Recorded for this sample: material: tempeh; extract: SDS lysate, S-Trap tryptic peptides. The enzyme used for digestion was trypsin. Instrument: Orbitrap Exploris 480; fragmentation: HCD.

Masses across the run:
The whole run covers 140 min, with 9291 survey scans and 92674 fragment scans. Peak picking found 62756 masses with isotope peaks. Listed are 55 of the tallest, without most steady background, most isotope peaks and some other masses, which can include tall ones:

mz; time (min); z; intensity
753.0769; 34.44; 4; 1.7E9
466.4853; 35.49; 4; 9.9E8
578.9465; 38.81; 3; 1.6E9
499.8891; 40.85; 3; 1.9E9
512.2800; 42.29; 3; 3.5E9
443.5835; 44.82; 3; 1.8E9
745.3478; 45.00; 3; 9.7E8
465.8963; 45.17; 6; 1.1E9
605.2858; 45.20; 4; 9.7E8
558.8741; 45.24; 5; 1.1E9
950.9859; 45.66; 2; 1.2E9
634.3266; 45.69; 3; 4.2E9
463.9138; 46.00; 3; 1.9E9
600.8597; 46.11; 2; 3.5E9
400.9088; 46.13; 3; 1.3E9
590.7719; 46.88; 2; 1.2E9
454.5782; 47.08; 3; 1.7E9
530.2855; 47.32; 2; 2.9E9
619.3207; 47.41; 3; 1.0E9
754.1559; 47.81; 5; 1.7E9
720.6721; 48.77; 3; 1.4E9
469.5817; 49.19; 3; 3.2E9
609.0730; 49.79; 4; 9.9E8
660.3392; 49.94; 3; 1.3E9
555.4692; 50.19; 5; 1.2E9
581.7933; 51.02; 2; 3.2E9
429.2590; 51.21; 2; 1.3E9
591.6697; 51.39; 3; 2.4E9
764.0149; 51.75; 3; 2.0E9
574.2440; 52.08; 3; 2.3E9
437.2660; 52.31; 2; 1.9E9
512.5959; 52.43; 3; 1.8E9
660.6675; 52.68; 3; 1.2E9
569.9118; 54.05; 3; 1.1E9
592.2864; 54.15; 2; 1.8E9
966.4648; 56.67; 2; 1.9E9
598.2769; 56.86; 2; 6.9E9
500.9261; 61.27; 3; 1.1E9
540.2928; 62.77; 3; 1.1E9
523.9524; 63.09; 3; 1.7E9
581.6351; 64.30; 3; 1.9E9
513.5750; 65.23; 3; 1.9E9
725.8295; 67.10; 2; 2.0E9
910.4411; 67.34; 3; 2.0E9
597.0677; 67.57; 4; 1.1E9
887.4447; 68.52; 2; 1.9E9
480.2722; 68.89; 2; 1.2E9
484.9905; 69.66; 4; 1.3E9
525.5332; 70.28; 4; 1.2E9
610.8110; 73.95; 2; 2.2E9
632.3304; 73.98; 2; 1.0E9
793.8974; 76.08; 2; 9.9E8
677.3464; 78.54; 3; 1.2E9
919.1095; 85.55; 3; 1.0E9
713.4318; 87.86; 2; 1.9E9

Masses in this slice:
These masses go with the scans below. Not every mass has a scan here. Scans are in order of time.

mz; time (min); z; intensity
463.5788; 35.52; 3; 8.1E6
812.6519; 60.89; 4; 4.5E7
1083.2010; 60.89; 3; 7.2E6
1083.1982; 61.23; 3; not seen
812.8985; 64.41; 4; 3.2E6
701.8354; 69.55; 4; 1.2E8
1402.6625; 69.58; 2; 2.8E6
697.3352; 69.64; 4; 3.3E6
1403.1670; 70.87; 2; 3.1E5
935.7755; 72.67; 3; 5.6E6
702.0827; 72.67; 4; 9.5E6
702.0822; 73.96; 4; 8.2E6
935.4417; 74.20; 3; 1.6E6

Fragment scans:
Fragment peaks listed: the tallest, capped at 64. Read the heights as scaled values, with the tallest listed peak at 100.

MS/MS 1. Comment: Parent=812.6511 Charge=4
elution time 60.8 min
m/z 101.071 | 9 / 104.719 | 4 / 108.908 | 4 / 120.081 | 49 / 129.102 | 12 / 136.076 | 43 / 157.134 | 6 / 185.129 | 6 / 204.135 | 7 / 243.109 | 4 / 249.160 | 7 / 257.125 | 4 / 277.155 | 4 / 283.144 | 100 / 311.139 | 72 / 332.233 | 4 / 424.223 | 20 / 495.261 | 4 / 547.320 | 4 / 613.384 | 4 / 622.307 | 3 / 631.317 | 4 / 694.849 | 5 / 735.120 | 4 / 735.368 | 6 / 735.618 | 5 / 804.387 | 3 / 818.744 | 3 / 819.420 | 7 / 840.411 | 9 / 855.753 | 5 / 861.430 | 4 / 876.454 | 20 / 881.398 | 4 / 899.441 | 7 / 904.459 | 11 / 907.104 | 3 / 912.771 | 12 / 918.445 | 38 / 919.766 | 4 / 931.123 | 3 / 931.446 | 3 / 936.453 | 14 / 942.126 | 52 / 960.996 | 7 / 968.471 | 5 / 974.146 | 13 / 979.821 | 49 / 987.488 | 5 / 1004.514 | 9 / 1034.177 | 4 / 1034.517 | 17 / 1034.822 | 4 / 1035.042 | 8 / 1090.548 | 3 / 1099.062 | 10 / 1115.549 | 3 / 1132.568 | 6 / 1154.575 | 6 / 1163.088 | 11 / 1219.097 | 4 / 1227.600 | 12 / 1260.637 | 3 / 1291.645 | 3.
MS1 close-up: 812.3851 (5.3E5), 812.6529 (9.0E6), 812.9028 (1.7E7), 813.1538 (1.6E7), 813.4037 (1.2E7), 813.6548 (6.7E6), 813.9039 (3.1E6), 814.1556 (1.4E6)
Matches:
1. FYLAGNQEQEFLKYQQQQQGGSQSQKGK [near certain]
Annotation: imm. Q (101.071), imm. F (120.081), y1-H2O (129.102), imm. Y (136.076), int LA-CO (157.134), int LA (185.129), y2 (204.135), int NQ (243.109), int YL-CO (249.160), int QQ (257.125), int YL (277.155), a2 (283.144), b2 (311.139), y3 (332.233), b3 (424.223), b4 (495.261), y5 (547.320), y12-NH3++ (622.307), y13++ (694.849), y26++++ (735.120), y26++++ isotope (735.368), y26++++ 2nd isotope (735.618), y21+++ (818.744), y15++ (840.411), y22+++ (861.430), y9 (876.454), y23+++ (899.441), y16++ (904.459), y24+++ (918.445), y25+++ (942.126), y17++ (960.996), y26+++ (979.821), y10-NH3 (987.488), y10 (1004.514), y27+++ (1034.177), y19-NH3++ (1090.548), y19++ (1099.062), y11-NH3 (1115.549), y11 (1132.568), y20-NH3++ (1154.575), y20++ (1163.088), y21-NH3++ (1219.097), y21++ (1227.600), y12 (1260.637), y22++ (1291.645)

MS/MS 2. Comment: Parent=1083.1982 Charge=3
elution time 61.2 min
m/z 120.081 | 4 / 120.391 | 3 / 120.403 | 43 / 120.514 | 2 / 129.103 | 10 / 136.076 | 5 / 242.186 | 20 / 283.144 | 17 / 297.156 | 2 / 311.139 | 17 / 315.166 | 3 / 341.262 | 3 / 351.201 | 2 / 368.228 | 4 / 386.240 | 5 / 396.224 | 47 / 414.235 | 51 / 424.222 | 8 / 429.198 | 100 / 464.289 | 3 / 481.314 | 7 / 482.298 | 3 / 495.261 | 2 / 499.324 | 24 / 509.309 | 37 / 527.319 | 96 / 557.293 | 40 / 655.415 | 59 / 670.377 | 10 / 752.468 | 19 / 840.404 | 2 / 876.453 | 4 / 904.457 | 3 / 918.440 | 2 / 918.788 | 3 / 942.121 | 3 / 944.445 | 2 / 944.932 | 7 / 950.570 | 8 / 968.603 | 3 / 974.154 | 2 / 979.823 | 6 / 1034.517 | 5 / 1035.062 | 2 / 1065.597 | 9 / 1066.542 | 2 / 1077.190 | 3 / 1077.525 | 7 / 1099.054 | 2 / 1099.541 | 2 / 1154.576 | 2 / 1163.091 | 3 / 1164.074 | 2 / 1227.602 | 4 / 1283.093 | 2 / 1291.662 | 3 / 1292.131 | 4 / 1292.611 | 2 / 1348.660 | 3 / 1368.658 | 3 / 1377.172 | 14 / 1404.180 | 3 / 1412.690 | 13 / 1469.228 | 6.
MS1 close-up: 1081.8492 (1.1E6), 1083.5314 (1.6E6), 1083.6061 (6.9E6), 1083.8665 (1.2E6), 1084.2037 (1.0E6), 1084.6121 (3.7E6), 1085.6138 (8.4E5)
Same neutral mass as scan 1, in a different charge state and at about the same time. Shared peaks include scan 1's y9, y15++, y16++, y19++, y20++, y21++, y25+++ and y26+++.
Matches:
1. FYLAGNQEQEFLKYQQQQQGGSQSQKGK [very likely]
Annotation: imm. F (120.081), y1-H2O (129.103), imm. Y (136.076), a2 (283.144), b2 (311.139), a3 (396.224), b3 (424.222), b4 (495.261), y15++ (840.404), y9 (876.453), y16++ (904.457), y25+++ (942.121), y26+++ (979.823), y18++ (1034.517), p-H2O+++ (1077.190), p-NH3+++ (1077.525), y19++ (1099.054), y20-NH3++ (1154.576), y20++ (1163.091), y21++ (1227.602), y23++ (1348.660), y24-NH3++ (1368.658), y24++ (1377.172), y25-NH3++ (1404.180), y25++ (1412.690), y26++ (1469.228)

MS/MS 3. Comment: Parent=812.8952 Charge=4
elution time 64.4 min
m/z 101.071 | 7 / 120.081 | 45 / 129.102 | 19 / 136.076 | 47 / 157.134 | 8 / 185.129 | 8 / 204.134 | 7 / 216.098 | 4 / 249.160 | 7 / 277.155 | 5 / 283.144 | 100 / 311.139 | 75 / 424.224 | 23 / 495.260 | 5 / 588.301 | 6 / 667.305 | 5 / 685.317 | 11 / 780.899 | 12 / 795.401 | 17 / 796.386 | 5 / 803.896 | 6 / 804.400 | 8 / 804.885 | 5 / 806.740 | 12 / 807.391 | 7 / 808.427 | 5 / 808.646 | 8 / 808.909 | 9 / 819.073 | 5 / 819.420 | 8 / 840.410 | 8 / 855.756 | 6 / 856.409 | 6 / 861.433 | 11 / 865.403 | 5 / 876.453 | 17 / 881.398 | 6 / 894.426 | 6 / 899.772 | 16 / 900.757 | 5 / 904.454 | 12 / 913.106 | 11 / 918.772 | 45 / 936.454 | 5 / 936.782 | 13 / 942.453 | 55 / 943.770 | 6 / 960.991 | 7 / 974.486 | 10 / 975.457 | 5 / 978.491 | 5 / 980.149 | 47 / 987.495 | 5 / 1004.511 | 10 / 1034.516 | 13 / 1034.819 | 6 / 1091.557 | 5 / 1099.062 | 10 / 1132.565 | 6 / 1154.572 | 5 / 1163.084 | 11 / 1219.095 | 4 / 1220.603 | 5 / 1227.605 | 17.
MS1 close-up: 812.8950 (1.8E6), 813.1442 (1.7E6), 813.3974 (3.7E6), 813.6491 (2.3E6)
Compared with scan 1, the neutral mass is about 0.98 Da heavier. The peaks in common include that scan's y11, y15++, y16++, y17++, y19++, y20++, y21++ and y22+++. Shifted by that mass, divided by the ion's charge: that scan's y23+++ to 899.772, y24+++ to 918.772, y25+++ to 942.453, y26+++ to 980.149.
Matches:
1. FYLAGN(+0.98)QEQEFLKYQQQQQGGSQSQKGK [very likely]
2. FYLAGNQ(+0.98)EQEFLKYQQQQQGGSQSQKGK [long shot]
3. FYLAGNQEQEFLKYQQQQQGGSQSQKGK picked at isotope +1 [long shot]
Annotation for the first candidate: imm. Q (101.071), imm. F (120.081), y1-H2O (129.102), imm. Y (136.076), int LA-CO (157.134), int LA (185.129), y2 (204.134), int SQ (216.098), int YL-CO (249.160), int YL (277.155), a2 (283.144), b2 (311.139), b3 (424.224), b4 (495.260), b6 (667.305), p-NH3++++ (808.646), y15++ (840.410), y22+++ (861.433), y9 (876.453), y23+++ (899.772), y16++ (904.454), y24+++ (918.772), y25+++ (942.453), y17++ (960.991), y26+++ (980.149), y10-NH3 (987.495), y10 (1004.511), b27+++ (1034.819), y19++ (1099.062), y11 (1132.565), y20-NH3++ (1154.572), y20++ (1163.084), y21-NH3++ (1219.095), y21++ (1227.605)

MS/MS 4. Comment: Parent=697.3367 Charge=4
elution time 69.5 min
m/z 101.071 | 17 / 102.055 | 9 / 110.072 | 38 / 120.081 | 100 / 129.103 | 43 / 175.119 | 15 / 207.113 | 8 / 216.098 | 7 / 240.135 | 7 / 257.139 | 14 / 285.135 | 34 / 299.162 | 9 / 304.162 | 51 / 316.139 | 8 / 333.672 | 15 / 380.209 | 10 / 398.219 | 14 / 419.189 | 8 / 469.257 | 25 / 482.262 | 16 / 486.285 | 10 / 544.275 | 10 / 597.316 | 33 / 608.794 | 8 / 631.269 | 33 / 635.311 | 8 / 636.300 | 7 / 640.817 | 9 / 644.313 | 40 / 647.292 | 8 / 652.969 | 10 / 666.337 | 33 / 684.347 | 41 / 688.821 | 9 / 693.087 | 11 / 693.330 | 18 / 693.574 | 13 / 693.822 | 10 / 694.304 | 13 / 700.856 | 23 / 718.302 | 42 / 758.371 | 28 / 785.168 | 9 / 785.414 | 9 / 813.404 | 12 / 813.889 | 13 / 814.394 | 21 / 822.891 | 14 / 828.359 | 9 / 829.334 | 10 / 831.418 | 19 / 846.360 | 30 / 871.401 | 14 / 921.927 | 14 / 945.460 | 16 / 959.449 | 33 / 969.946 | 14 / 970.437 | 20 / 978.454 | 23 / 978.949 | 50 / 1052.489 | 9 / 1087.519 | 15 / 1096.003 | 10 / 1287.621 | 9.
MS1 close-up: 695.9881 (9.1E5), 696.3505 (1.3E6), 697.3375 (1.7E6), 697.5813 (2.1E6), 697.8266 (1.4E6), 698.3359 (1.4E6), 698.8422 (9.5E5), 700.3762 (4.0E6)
Matches:
1. HFLAQSFNT(-18.01)NEDIAEKLQSPDDER [likely]
2. HFLAQSFNTNE(-18.01)DIAEKLQSPDDER [long shot]
The doubt is over which residue is modified.
Annotation for the first candidate: imm. Q (101.071), imm. E (102.055), imm. H (110.072), imm. F (120.081), y1 (175.119), int QS (216.098), a2 (257.139), b2 (285.135), b5++ (299.162), y2 (304.162), y5++ (316.139), b6-H2O++ (333.672), b3-H2O (380.209), b3 (398.219), y3 (419.189), b4 (469.257), y9++ (544.275), b5 (597.316), y10++ (608.794), y5 (631.269), y11-H2O++ (635.311), b11++ (636.300), y11++ (644.313), b6-H2O (666.337), b6 (684.347), y12++ (700.856), y6 (718.302), y13++ (758.371), b7-H2O (813.404), y14-H2O++ (813.889), b7-NH3 (814.394), y14++ (822.891), y7-NH3 (829.334), b7 (831.418), y7 (846.360), b23+++ (871.401), b8 (945.460), y8 (959.449), y17-NH3++ (969.946), y17++ (978.454), y17++ isotope (978.949), y11 (1287.621)

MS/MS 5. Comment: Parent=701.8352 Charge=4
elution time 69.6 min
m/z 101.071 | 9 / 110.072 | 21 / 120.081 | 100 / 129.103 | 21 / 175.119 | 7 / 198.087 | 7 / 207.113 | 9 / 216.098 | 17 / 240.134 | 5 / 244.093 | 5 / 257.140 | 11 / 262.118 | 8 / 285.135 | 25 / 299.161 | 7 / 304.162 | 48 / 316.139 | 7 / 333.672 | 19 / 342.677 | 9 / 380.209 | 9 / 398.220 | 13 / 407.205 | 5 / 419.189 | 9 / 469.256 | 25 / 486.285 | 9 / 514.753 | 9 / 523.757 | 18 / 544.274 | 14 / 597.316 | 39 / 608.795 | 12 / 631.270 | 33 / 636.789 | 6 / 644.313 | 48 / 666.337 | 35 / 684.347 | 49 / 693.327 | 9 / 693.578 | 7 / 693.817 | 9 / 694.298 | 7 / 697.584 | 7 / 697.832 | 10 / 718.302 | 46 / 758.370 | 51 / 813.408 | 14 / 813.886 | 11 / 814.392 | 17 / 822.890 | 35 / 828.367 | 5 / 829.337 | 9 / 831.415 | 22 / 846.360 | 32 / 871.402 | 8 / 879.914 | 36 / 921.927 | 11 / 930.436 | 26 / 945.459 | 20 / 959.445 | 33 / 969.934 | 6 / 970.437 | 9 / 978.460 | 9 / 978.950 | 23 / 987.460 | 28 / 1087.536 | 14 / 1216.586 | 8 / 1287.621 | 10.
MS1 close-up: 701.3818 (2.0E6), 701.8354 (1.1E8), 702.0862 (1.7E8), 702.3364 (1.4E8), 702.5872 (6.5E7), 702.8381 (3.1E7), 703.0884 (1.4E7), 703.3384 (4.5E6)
Matches:
1. HFLAQSFNTNEDIAEKLQSPDDER [near certain]
Annotation: imm. Q (101.071), imm. H (110.072), imm. F (120.081), y1 (175.119), int QS-H2O (198.087), int QS (216.098), int NE (244.093), a2 (257.140), int FN (262.118), b2 (285.135), b5++ (299.161), y2 (304.162), y5++ (316.139), b6-H2O++ (333.672), b6++ (342.677), b3-H2O (380.209), b3 (398.220), b7-H2O++ (407.205), y3 (419.189), b4 (469.256), b9-H2O++ (514.753), b9++ (523.757), y9++ (544.274), b5 (597.316), y10++ (608.795), y5 (631.270), b11-NH3++ (636.789), y11++ (644.313), b6-H2O (666.337), b6 (684.347), b12-NH3++ (694.298), p-NH3++++ (697.584), p-NH3++++ isotope (697.832), y6 (718.302), y13++ (758.370), b7-H2O (813.408), y14-H2O++ (813.886), b7-NH3 (814.392), y14++ (822.890), y7-NH3 (829.337), b7 (831.415), y7 (846.360), y15-NH3++ (871.402), y15++ (879.914), y16-NH3++ (921.927), y16++ (930.436), b8 (945.459), y8 (959.445), y17-H2O++ (978.460), y17-NH3++ (978.950), y17++ (987.460), y9 (1087.536), y10 (1216.586), y11 (1287.621)

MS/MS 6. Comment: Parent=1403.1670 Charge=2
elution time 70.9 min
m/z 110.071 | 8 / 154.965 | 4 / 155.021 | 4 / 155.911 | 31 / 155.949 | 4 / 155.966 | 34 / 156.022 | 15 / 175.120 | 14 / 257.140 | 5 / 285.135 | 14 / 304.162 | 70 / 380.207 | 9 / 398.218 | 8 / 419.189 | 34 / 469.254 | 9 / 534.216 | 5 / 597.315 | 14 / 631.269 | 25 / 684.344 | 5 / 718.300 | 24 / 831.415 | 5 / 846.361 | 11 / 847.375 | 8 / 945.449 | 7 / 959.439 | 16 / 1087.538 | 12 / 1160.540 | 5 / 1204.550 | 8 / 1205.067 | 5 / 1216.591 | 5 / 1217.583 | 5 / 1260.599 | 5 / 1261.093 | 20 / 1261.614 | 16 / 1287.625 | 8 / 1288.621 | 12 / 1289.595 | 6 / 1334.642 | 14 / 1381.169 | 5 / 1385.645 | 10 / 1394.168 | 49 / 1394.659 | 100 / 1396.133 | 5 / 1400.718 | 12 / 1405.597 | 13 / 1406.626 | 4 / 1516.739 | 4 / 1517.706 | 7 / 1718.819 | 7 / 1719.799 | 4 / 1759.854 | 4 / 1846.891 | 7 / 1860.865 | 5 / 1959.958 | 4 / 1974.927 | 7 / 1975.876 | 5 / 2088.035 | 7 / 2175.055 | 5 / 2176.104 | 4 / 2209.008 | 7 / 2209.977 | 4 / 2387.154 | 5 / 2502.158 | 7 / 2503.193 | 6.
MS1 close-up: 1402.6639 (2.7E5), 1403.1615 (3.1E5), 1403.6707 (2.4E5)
Matches: unassigned

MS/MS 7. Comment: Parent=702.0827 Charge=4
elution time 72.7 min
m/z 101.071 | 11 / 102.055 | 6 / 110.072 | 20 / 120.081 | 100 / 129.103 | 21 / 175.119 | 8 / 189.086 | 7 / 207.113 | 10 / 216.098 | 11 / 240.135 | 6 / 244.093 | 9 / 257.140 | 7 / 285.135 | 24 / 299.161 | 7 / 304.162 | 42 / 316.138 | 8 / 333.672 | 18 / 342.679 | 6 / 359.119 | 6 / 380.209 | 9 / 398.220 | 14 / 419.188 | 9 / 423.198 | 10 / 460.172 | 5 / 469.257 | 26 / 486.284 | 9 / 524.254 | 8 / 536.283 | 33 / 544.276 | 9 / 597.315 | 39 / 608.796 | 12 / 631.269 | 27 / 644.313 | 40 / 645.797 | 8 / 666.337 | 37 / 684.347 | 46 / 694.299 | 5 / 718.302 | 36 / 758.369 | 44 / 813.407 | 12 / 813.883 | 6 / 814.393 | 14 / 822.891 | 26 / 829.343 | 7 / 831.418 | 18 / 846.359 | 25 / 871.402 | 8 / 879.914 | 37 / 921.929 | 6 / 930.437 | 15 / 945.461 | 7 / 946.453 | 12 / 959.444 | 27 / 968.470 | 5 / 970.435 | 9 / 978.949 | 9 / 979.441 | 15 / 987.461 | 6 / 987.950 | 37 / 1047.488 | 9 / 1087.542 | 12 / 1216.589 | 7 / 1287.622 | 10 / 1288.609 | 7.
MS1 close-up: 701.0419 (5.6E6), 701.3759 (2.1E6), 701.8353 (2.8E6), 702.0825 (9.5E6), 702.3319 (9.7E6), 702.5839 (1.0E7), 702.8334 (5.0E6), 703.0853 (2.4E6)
Against scan 5, the neutral mass is about 0.99 Da heavier. Recurring here: scan 5's y10, y10++, y11, y11++, y13++, y14++, y15++ and y16++. Moved by the same mass, divided by the ion's charge: scan 5's b8 to 946.453, b9++ to 524.254, y17++ to 987.950.
Matches:
1. HFLAQSFN(+0.98)TNEDIAEKLQSPDDER [likely]
2. HFLAQSFNTNEDIAEKLQSPDDER picked at isotope +1 [long shot]
A deamidated peptide is hard to tell from a heavier isotope of the unmodified one.
Annotation for the first candidate: imm. Q (101.071), imm. E (102.055), imm. H (110.072), imm. F (120.081), y1 (175.119), int QS (216.098), int NE (244.093), a2 (257.140), b2 (285.135), b5++ (299.161), y2 (304.162), y5++ (316.138), b6-H2O++ (333.672), b6++ (342.679), int NED (359.119), b3-H2O (380.209), b3 (398.220), y3 (419.188), b4 (469.257), b9++ (524.254), y9++ (544.276), b5 (597.315), y10++ (608.796), y5 (631.269), y11++ (644.313), b11++ (645.797), b6-H2O (666.337), b6 (684.347), b12-H2O++ (694.299), y6 (718.302), y13++ (758.369), b7-H2O (813.407), y14-H2O++ (813.883), b7-NH3 (814.393), y14++ (822.891), b7 (831.418), y7 (846.359), y15-NH3++ (871.402), y15++ (879.914), y16-NH3++ (921.929), y16++ (930.437), b8 (946.453), y8 (959.444), y17-H2O++ (978.949), y17-NH3++ (979.441), y17++ (987.950), b9 (1047.488), y9 (1087.542), y10 (1216.589), y11 (1287.622)

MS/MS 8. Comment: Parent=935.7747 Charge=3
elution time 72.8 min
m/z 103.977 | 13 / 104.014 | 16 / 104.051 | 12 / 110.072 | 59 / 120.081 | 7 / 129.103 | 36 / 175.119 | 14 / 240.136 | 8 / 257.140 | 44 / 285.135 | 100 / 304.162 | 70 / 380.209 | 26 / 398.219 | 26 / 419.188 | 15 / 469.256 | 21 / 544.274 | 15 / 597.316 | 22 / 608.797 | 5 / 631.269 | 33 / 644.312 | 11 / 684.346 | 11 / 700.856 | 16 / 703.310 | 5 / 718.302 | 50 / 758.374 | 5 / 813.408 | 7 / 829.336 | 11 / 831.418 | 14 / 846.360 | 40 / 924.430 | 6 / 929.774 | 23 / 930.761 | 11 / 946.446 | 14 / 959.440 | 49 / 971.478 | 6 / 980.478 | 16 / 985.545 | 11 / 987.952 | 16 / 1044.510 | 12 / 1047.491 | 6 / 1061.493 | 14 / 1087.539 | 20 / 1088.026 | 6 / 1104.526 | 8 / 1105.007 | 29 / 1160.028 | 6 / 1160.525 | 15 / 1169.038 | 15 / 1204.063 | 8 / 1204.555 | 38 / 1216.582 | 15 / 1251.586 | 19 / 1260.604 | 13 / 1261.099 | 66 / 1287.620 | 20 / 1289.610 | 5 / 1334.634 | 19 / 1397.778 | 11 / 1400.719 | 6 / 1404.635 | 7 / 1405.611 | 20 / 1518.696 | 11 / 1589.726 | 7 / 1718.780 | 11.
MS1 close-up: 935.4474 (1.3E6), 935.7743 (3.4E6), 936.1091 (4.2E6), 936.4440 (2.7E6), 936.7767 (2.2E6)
Against scan 5, the neutral mass is about 0.99 Da heavier. Shared peaks include scan 5's y8, y9, y9++, y10, y10++, y11, y11++ and y13++. Shifted by that mass, divided by the ion's charge: scan 5's b8 to 946.446, y17++ to 987.952.
Matches:
1. HFLAQSFN(+0.98)TNEDIAEKLQSPDDER [near certain]
Annotation: imm. H (110.072), imm. F (120.081), y1 (175.119), a2 (257.140), b2 (285.135), y2 (304.162), b3-H2O (380.209), b3 (398.219), y3 (419.188), b4 (469.256), y9++ (544.274), b5 (597.316), y10++ (608.797), y5 (631.269), y11++ (644.312), b6 (684.346), y12++ (700.856), b12++ (703.310), y6 (718.302), y13++ (758.374), b7-H2O (813.408), y7-NH3 (829.336), b7 (831.418), y7 (846.360), p-H2O+++ (929.774), b8 (946.446), y8 (959.440), b17-H2O++ (971.478), b17++ (980.478), y17++ (987.952), b18++ (1044.510), b9 (1047.491), y18++ (1061.493), y9 (1087.539), b19++ (1088.026), y19++ (1105.007), y20-H2O++ (1160.028), y20-NH3++ (1160.525), y20++ (1169.038), y21++ (1204.555), y10 (1216.582), b22++ (1251.586), y22++ (1261.099), y11 (1287.620), y23++ (1334.634), y12 (1400.719), b12 (1405.611), b13 (1518.696), b14 (1589.726), b15 (1718.780)

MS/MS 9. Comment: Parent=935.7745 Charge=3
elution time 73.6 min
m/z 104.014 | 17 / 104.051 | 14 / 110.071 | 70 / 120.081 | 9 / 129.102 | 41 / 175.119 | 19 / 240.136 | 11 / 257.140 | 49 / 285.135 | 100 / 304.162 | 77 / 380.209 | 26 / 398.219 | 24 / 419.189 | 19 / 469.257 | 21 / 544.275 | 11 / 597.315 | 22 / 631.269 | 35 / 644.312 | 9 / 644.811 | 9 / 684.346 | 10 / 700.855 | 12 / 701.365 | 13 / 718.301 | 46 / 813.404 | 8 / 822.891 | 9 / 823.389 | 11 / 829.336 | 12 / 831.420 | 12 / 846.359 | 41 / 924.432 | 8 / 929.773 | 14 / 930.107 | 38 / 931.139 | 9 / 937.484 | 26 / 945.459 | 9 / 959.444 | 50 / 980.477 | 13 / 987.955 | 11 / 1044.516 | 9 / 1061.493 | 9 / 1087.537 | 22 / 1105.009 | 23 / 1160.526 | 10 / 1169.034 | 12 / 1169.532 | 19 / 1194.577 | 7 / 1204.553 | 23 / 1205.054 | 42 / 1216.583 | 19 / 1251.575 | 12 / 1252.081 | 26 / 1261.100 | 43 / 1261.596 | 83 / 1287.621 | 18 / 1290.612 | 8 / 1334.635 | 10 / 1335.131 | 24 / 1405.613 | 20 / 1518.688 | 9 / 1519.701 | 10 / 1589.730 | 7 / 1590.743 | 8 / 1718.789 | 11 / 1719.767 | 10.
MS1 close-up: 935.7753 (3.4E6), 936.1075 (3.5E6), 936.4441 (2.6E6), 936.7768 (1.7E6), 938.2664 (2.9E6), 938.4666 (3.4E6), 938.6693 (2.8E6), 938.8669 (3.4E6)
Same precursor as scan 8. A modification may sit on another residue here, which would move the fragments between the two sites. Recurring here: scan 8's y12++, y17++, y18++, y19++, y20++, y21++, y22++ and y23++.
Matches:
1. HFLAQSFNTN(+0.98)EDIAEKLQSPDDER [very likely]
Annotation: imm. H (110.071), imm. F (120.081), y1 (175.119), a2 (257.140), b2 (285.135), y2 (304.162), b3-H2O (380.209), b3 (398.219), y3 (419.189), b4 (469.257), y9++ (544.275), b5 (597.315), y5 (631.269), y11++ (644.312), y11++ isotope (644.811), b6 (684.346), y12++ (700.855), y6 (718.301), b7-H2O (813.404), y14++ (822.891), y14++ isotope (823.389), y7-NH3 (829.336), b7 (831.420), y7 (846.359), p-H2O+++ (929.773), p-H2O+++ isotope (930.107), b8 (945.459), y8 (959.444), b17++ (980.477), y17++ (987.955), b18++ (1044.516), y18++ (1061.493), y9 (1087.537), y19++ (1105.009), y20-NH3++ (1160.526), y20++ (1169.034), y20++ isotope (1169.532), y21++ (1204.553), y21++ isotope (1205.054), y10 (1216.583), b22++ (1251.575), y22-H2O++ (1252.081), y22++ (1261.100), y22++ isotope (1261.596), y11 (1287.621), y23++ (1334.635), y23++ isotope (1335.131), b12 (1405.613), b13 (1518.688), b13 isotope (1519.701), b14 (1589.730), b14 isotope (1590.743)

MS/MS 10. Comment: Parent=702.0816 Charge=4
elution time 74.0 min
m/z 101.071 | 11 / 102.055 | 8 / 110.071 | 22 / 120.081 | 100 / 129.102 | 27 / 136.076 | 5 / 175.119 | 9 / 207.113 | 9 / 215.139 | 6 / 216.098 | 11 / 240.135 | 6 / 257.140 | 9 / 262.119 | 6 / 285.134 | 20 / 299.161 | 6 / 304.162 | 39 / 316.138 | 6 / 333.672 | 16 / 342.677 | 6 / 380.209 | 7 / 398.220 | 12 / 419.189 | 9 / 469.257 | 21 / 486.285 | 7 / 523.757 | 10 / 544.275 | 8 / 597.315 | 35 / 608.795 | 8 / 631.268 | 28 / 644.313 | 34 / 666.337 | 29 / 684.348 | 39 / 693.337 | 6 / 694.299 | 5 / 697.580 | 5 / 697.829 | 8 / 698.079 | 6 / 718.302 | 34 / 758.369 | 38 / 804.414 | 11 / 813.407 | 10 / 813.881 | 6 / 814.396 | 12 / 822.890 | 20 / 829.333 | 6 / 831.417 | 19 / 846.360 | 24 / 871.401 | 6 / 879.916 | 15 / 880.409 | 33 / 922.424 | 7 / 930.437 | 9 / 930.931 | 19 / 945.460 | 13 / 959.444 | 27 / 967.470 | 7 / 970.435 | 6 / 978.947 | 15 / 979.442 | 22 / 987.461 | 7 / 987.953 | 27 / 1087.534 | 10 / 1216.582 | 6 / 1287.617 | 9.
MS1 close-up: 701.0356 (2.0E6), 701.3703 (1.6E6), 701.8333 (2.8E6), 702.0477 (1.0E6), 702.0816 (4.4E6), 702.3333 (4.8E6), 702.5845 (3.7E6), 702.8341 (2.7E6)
Same neutral mass as scan 9, in a different charge state and at about the same time. Shared peaks include scan 9's y8, y9, y9++, y10, y11, y11++, y14++ and y17++.
Matches:
1. HFLAQSFNTN(+0.98)EDIAEKLQSPDDER [likely]
2. HFLAQSFNTNEDIAEKLQSPDDER picked at isotope +1 [long shot]
A deamidated peptide is hard to tell from a heavier isotope of the unmodified one.
Annotation for the first candidate: imm. Q (101.071), imm. E (102.055), imm. H (110.071), imm. F (120.081), y1 (175.119), int QS (216.098), a2 (257.140), int FN (262.119), b2 (285.134), b5++ (299.161), y2 (304.162), y5++ (316.138), b6-H2O++ (333.672), b6++ (342.677), b3-H2O (380.209), b3 (398.220), y3 (419.189), b4 (469.257), b9++ (523.757), y9++ (544.275), b5 (597.315), y10++ (608.795), y5 (631.268), y11++ (644.313), b6-H2O (666.337), b6 (684.348), b12-H2O++ (694.299), p-H2O++++ (697.580), p-NH3++++ (697.829), p-NH3++++ isotope (698.079), y6 (718.302), y13++ (758.369), b7-H2O (813.407), y14-H2O++ (813.881), b7-NH3 (814.396), y14++ (822.890), y7-NH3 (829.333), b7 (831.417), y7 (846.360), y15-H2O++ (871.401), y15++ (880.409), y16++ (930.931), b8 (945.460), y8 (959.444), y17-H2O++ (978.947), y17-NH3++ (979.442), y17++ (987.953), y9 (1087.534), y10 (1216.582), y11 (1287.617)

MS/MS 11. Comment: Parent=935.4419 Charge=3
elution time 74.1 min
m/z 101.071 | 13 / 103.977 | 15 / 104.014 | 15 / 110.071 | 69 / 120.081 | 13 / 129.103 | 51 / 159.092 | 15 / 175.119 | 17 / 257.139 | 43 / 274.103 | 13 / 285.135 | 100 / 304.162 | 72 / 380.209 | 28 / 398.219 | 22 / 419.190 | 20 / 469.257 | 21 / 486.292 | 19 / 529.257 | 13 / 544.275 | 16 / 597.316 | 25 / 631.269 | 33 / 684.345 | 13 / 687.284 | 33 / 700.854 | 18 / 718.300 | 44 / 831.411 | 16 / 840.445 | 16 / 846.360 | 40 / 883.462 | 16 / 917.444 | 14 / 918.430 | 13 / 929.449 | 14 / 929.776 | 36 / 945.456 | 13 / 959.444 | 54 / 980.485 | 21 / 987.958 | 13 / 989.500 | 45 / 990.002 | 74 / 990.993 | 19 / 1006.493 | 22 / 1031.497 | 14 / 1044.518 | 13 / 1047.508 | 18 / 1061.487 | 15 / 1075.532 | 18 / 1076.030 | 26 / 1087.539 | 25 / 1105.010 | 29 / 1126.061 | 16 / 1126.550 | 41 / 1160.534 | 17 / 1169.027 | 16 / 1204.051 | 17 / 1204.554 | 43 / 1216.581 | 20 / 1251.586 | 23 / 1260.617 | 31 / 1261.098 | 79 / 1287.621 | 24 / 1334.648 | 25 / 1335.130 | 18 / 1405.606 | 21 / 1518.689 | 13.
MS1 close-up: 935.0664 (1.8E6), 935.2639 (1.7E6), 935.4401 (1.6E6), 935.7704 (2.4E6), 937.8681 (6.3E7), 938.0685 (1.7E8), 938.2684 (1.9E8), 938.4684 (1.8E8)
Same neutral mass as scan 5, at another charge, but 5 min later. The peaks in common include scan 5's y5, y6, y7, y8, y9, y9++, y10 and y11.
Matches:
1. HFLAQSFNTNEDIAEKLQSPDDER [near certain]
Annotation: imm. Q (101.071), imm. H (110.071), imm. F (120.081), y1 (175.119), a2 (257.139), b2 (285.135), y2 (304.162), b3-H2O (380.209), b3 (398.219), y3 (419.190), b4 (469.257), y9++ (544.275), b5 (597.316), y5 (631.269), b6 (684.345), y12++ (700.854), y6 (718.300), b7 (831.411), y7 (846.360), p-H2O+++ (929.449), p-NH3+++ (929.776), b8 (945.456), y8 (959.444), y9 (1087.539), y21++ (1204.051), y21++ isotope (1204.554), y10 (1216.581), y22-H2O++ (1251.586), y11 (1287.621)

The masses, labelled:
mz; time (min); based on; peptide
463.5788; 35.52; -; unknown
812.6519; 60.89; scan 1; FYLAGNQEQEFLKYQQQQQGGSQSQKGK
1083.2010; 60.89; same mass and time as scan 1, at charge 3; FYLAGNQEQEFLKYQQQQQGGSQSQKGK
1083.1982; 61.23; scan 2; FYLAGNQEQEFLKYQQQQQGGSQSQKGK
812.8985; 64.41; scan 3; FYLAGN(+0.98)QEQEFLKYQQQQQGGSQSQKGK (modification uncertain)
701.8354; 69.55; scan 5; HFLAQSFNTNEDIAEKLQSPDDER
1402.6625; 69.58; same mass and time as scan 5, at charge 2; HFLAQSFNTNEDIAEKLQSPDDER
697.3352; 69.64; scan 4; HFLAQSFNT(-18.01)NEDIAEKLQSPDDER (site uncertain)
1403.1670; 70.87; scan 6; unknown
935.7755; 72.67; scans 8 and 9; HFLAQSFN(+0.98)TNEDIAEKLQSPDDER
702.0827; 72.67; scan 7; HFLAQSFN(+0.98)TNEDIAEKLQSPDDER (uncertain)
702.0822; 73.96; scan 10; HFLAQSFNTN(+0.98)EDIAEKLQSPDDER (uncertain)
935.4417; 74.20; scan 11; HFLAQSFNTNEDIAEKLQSPDDER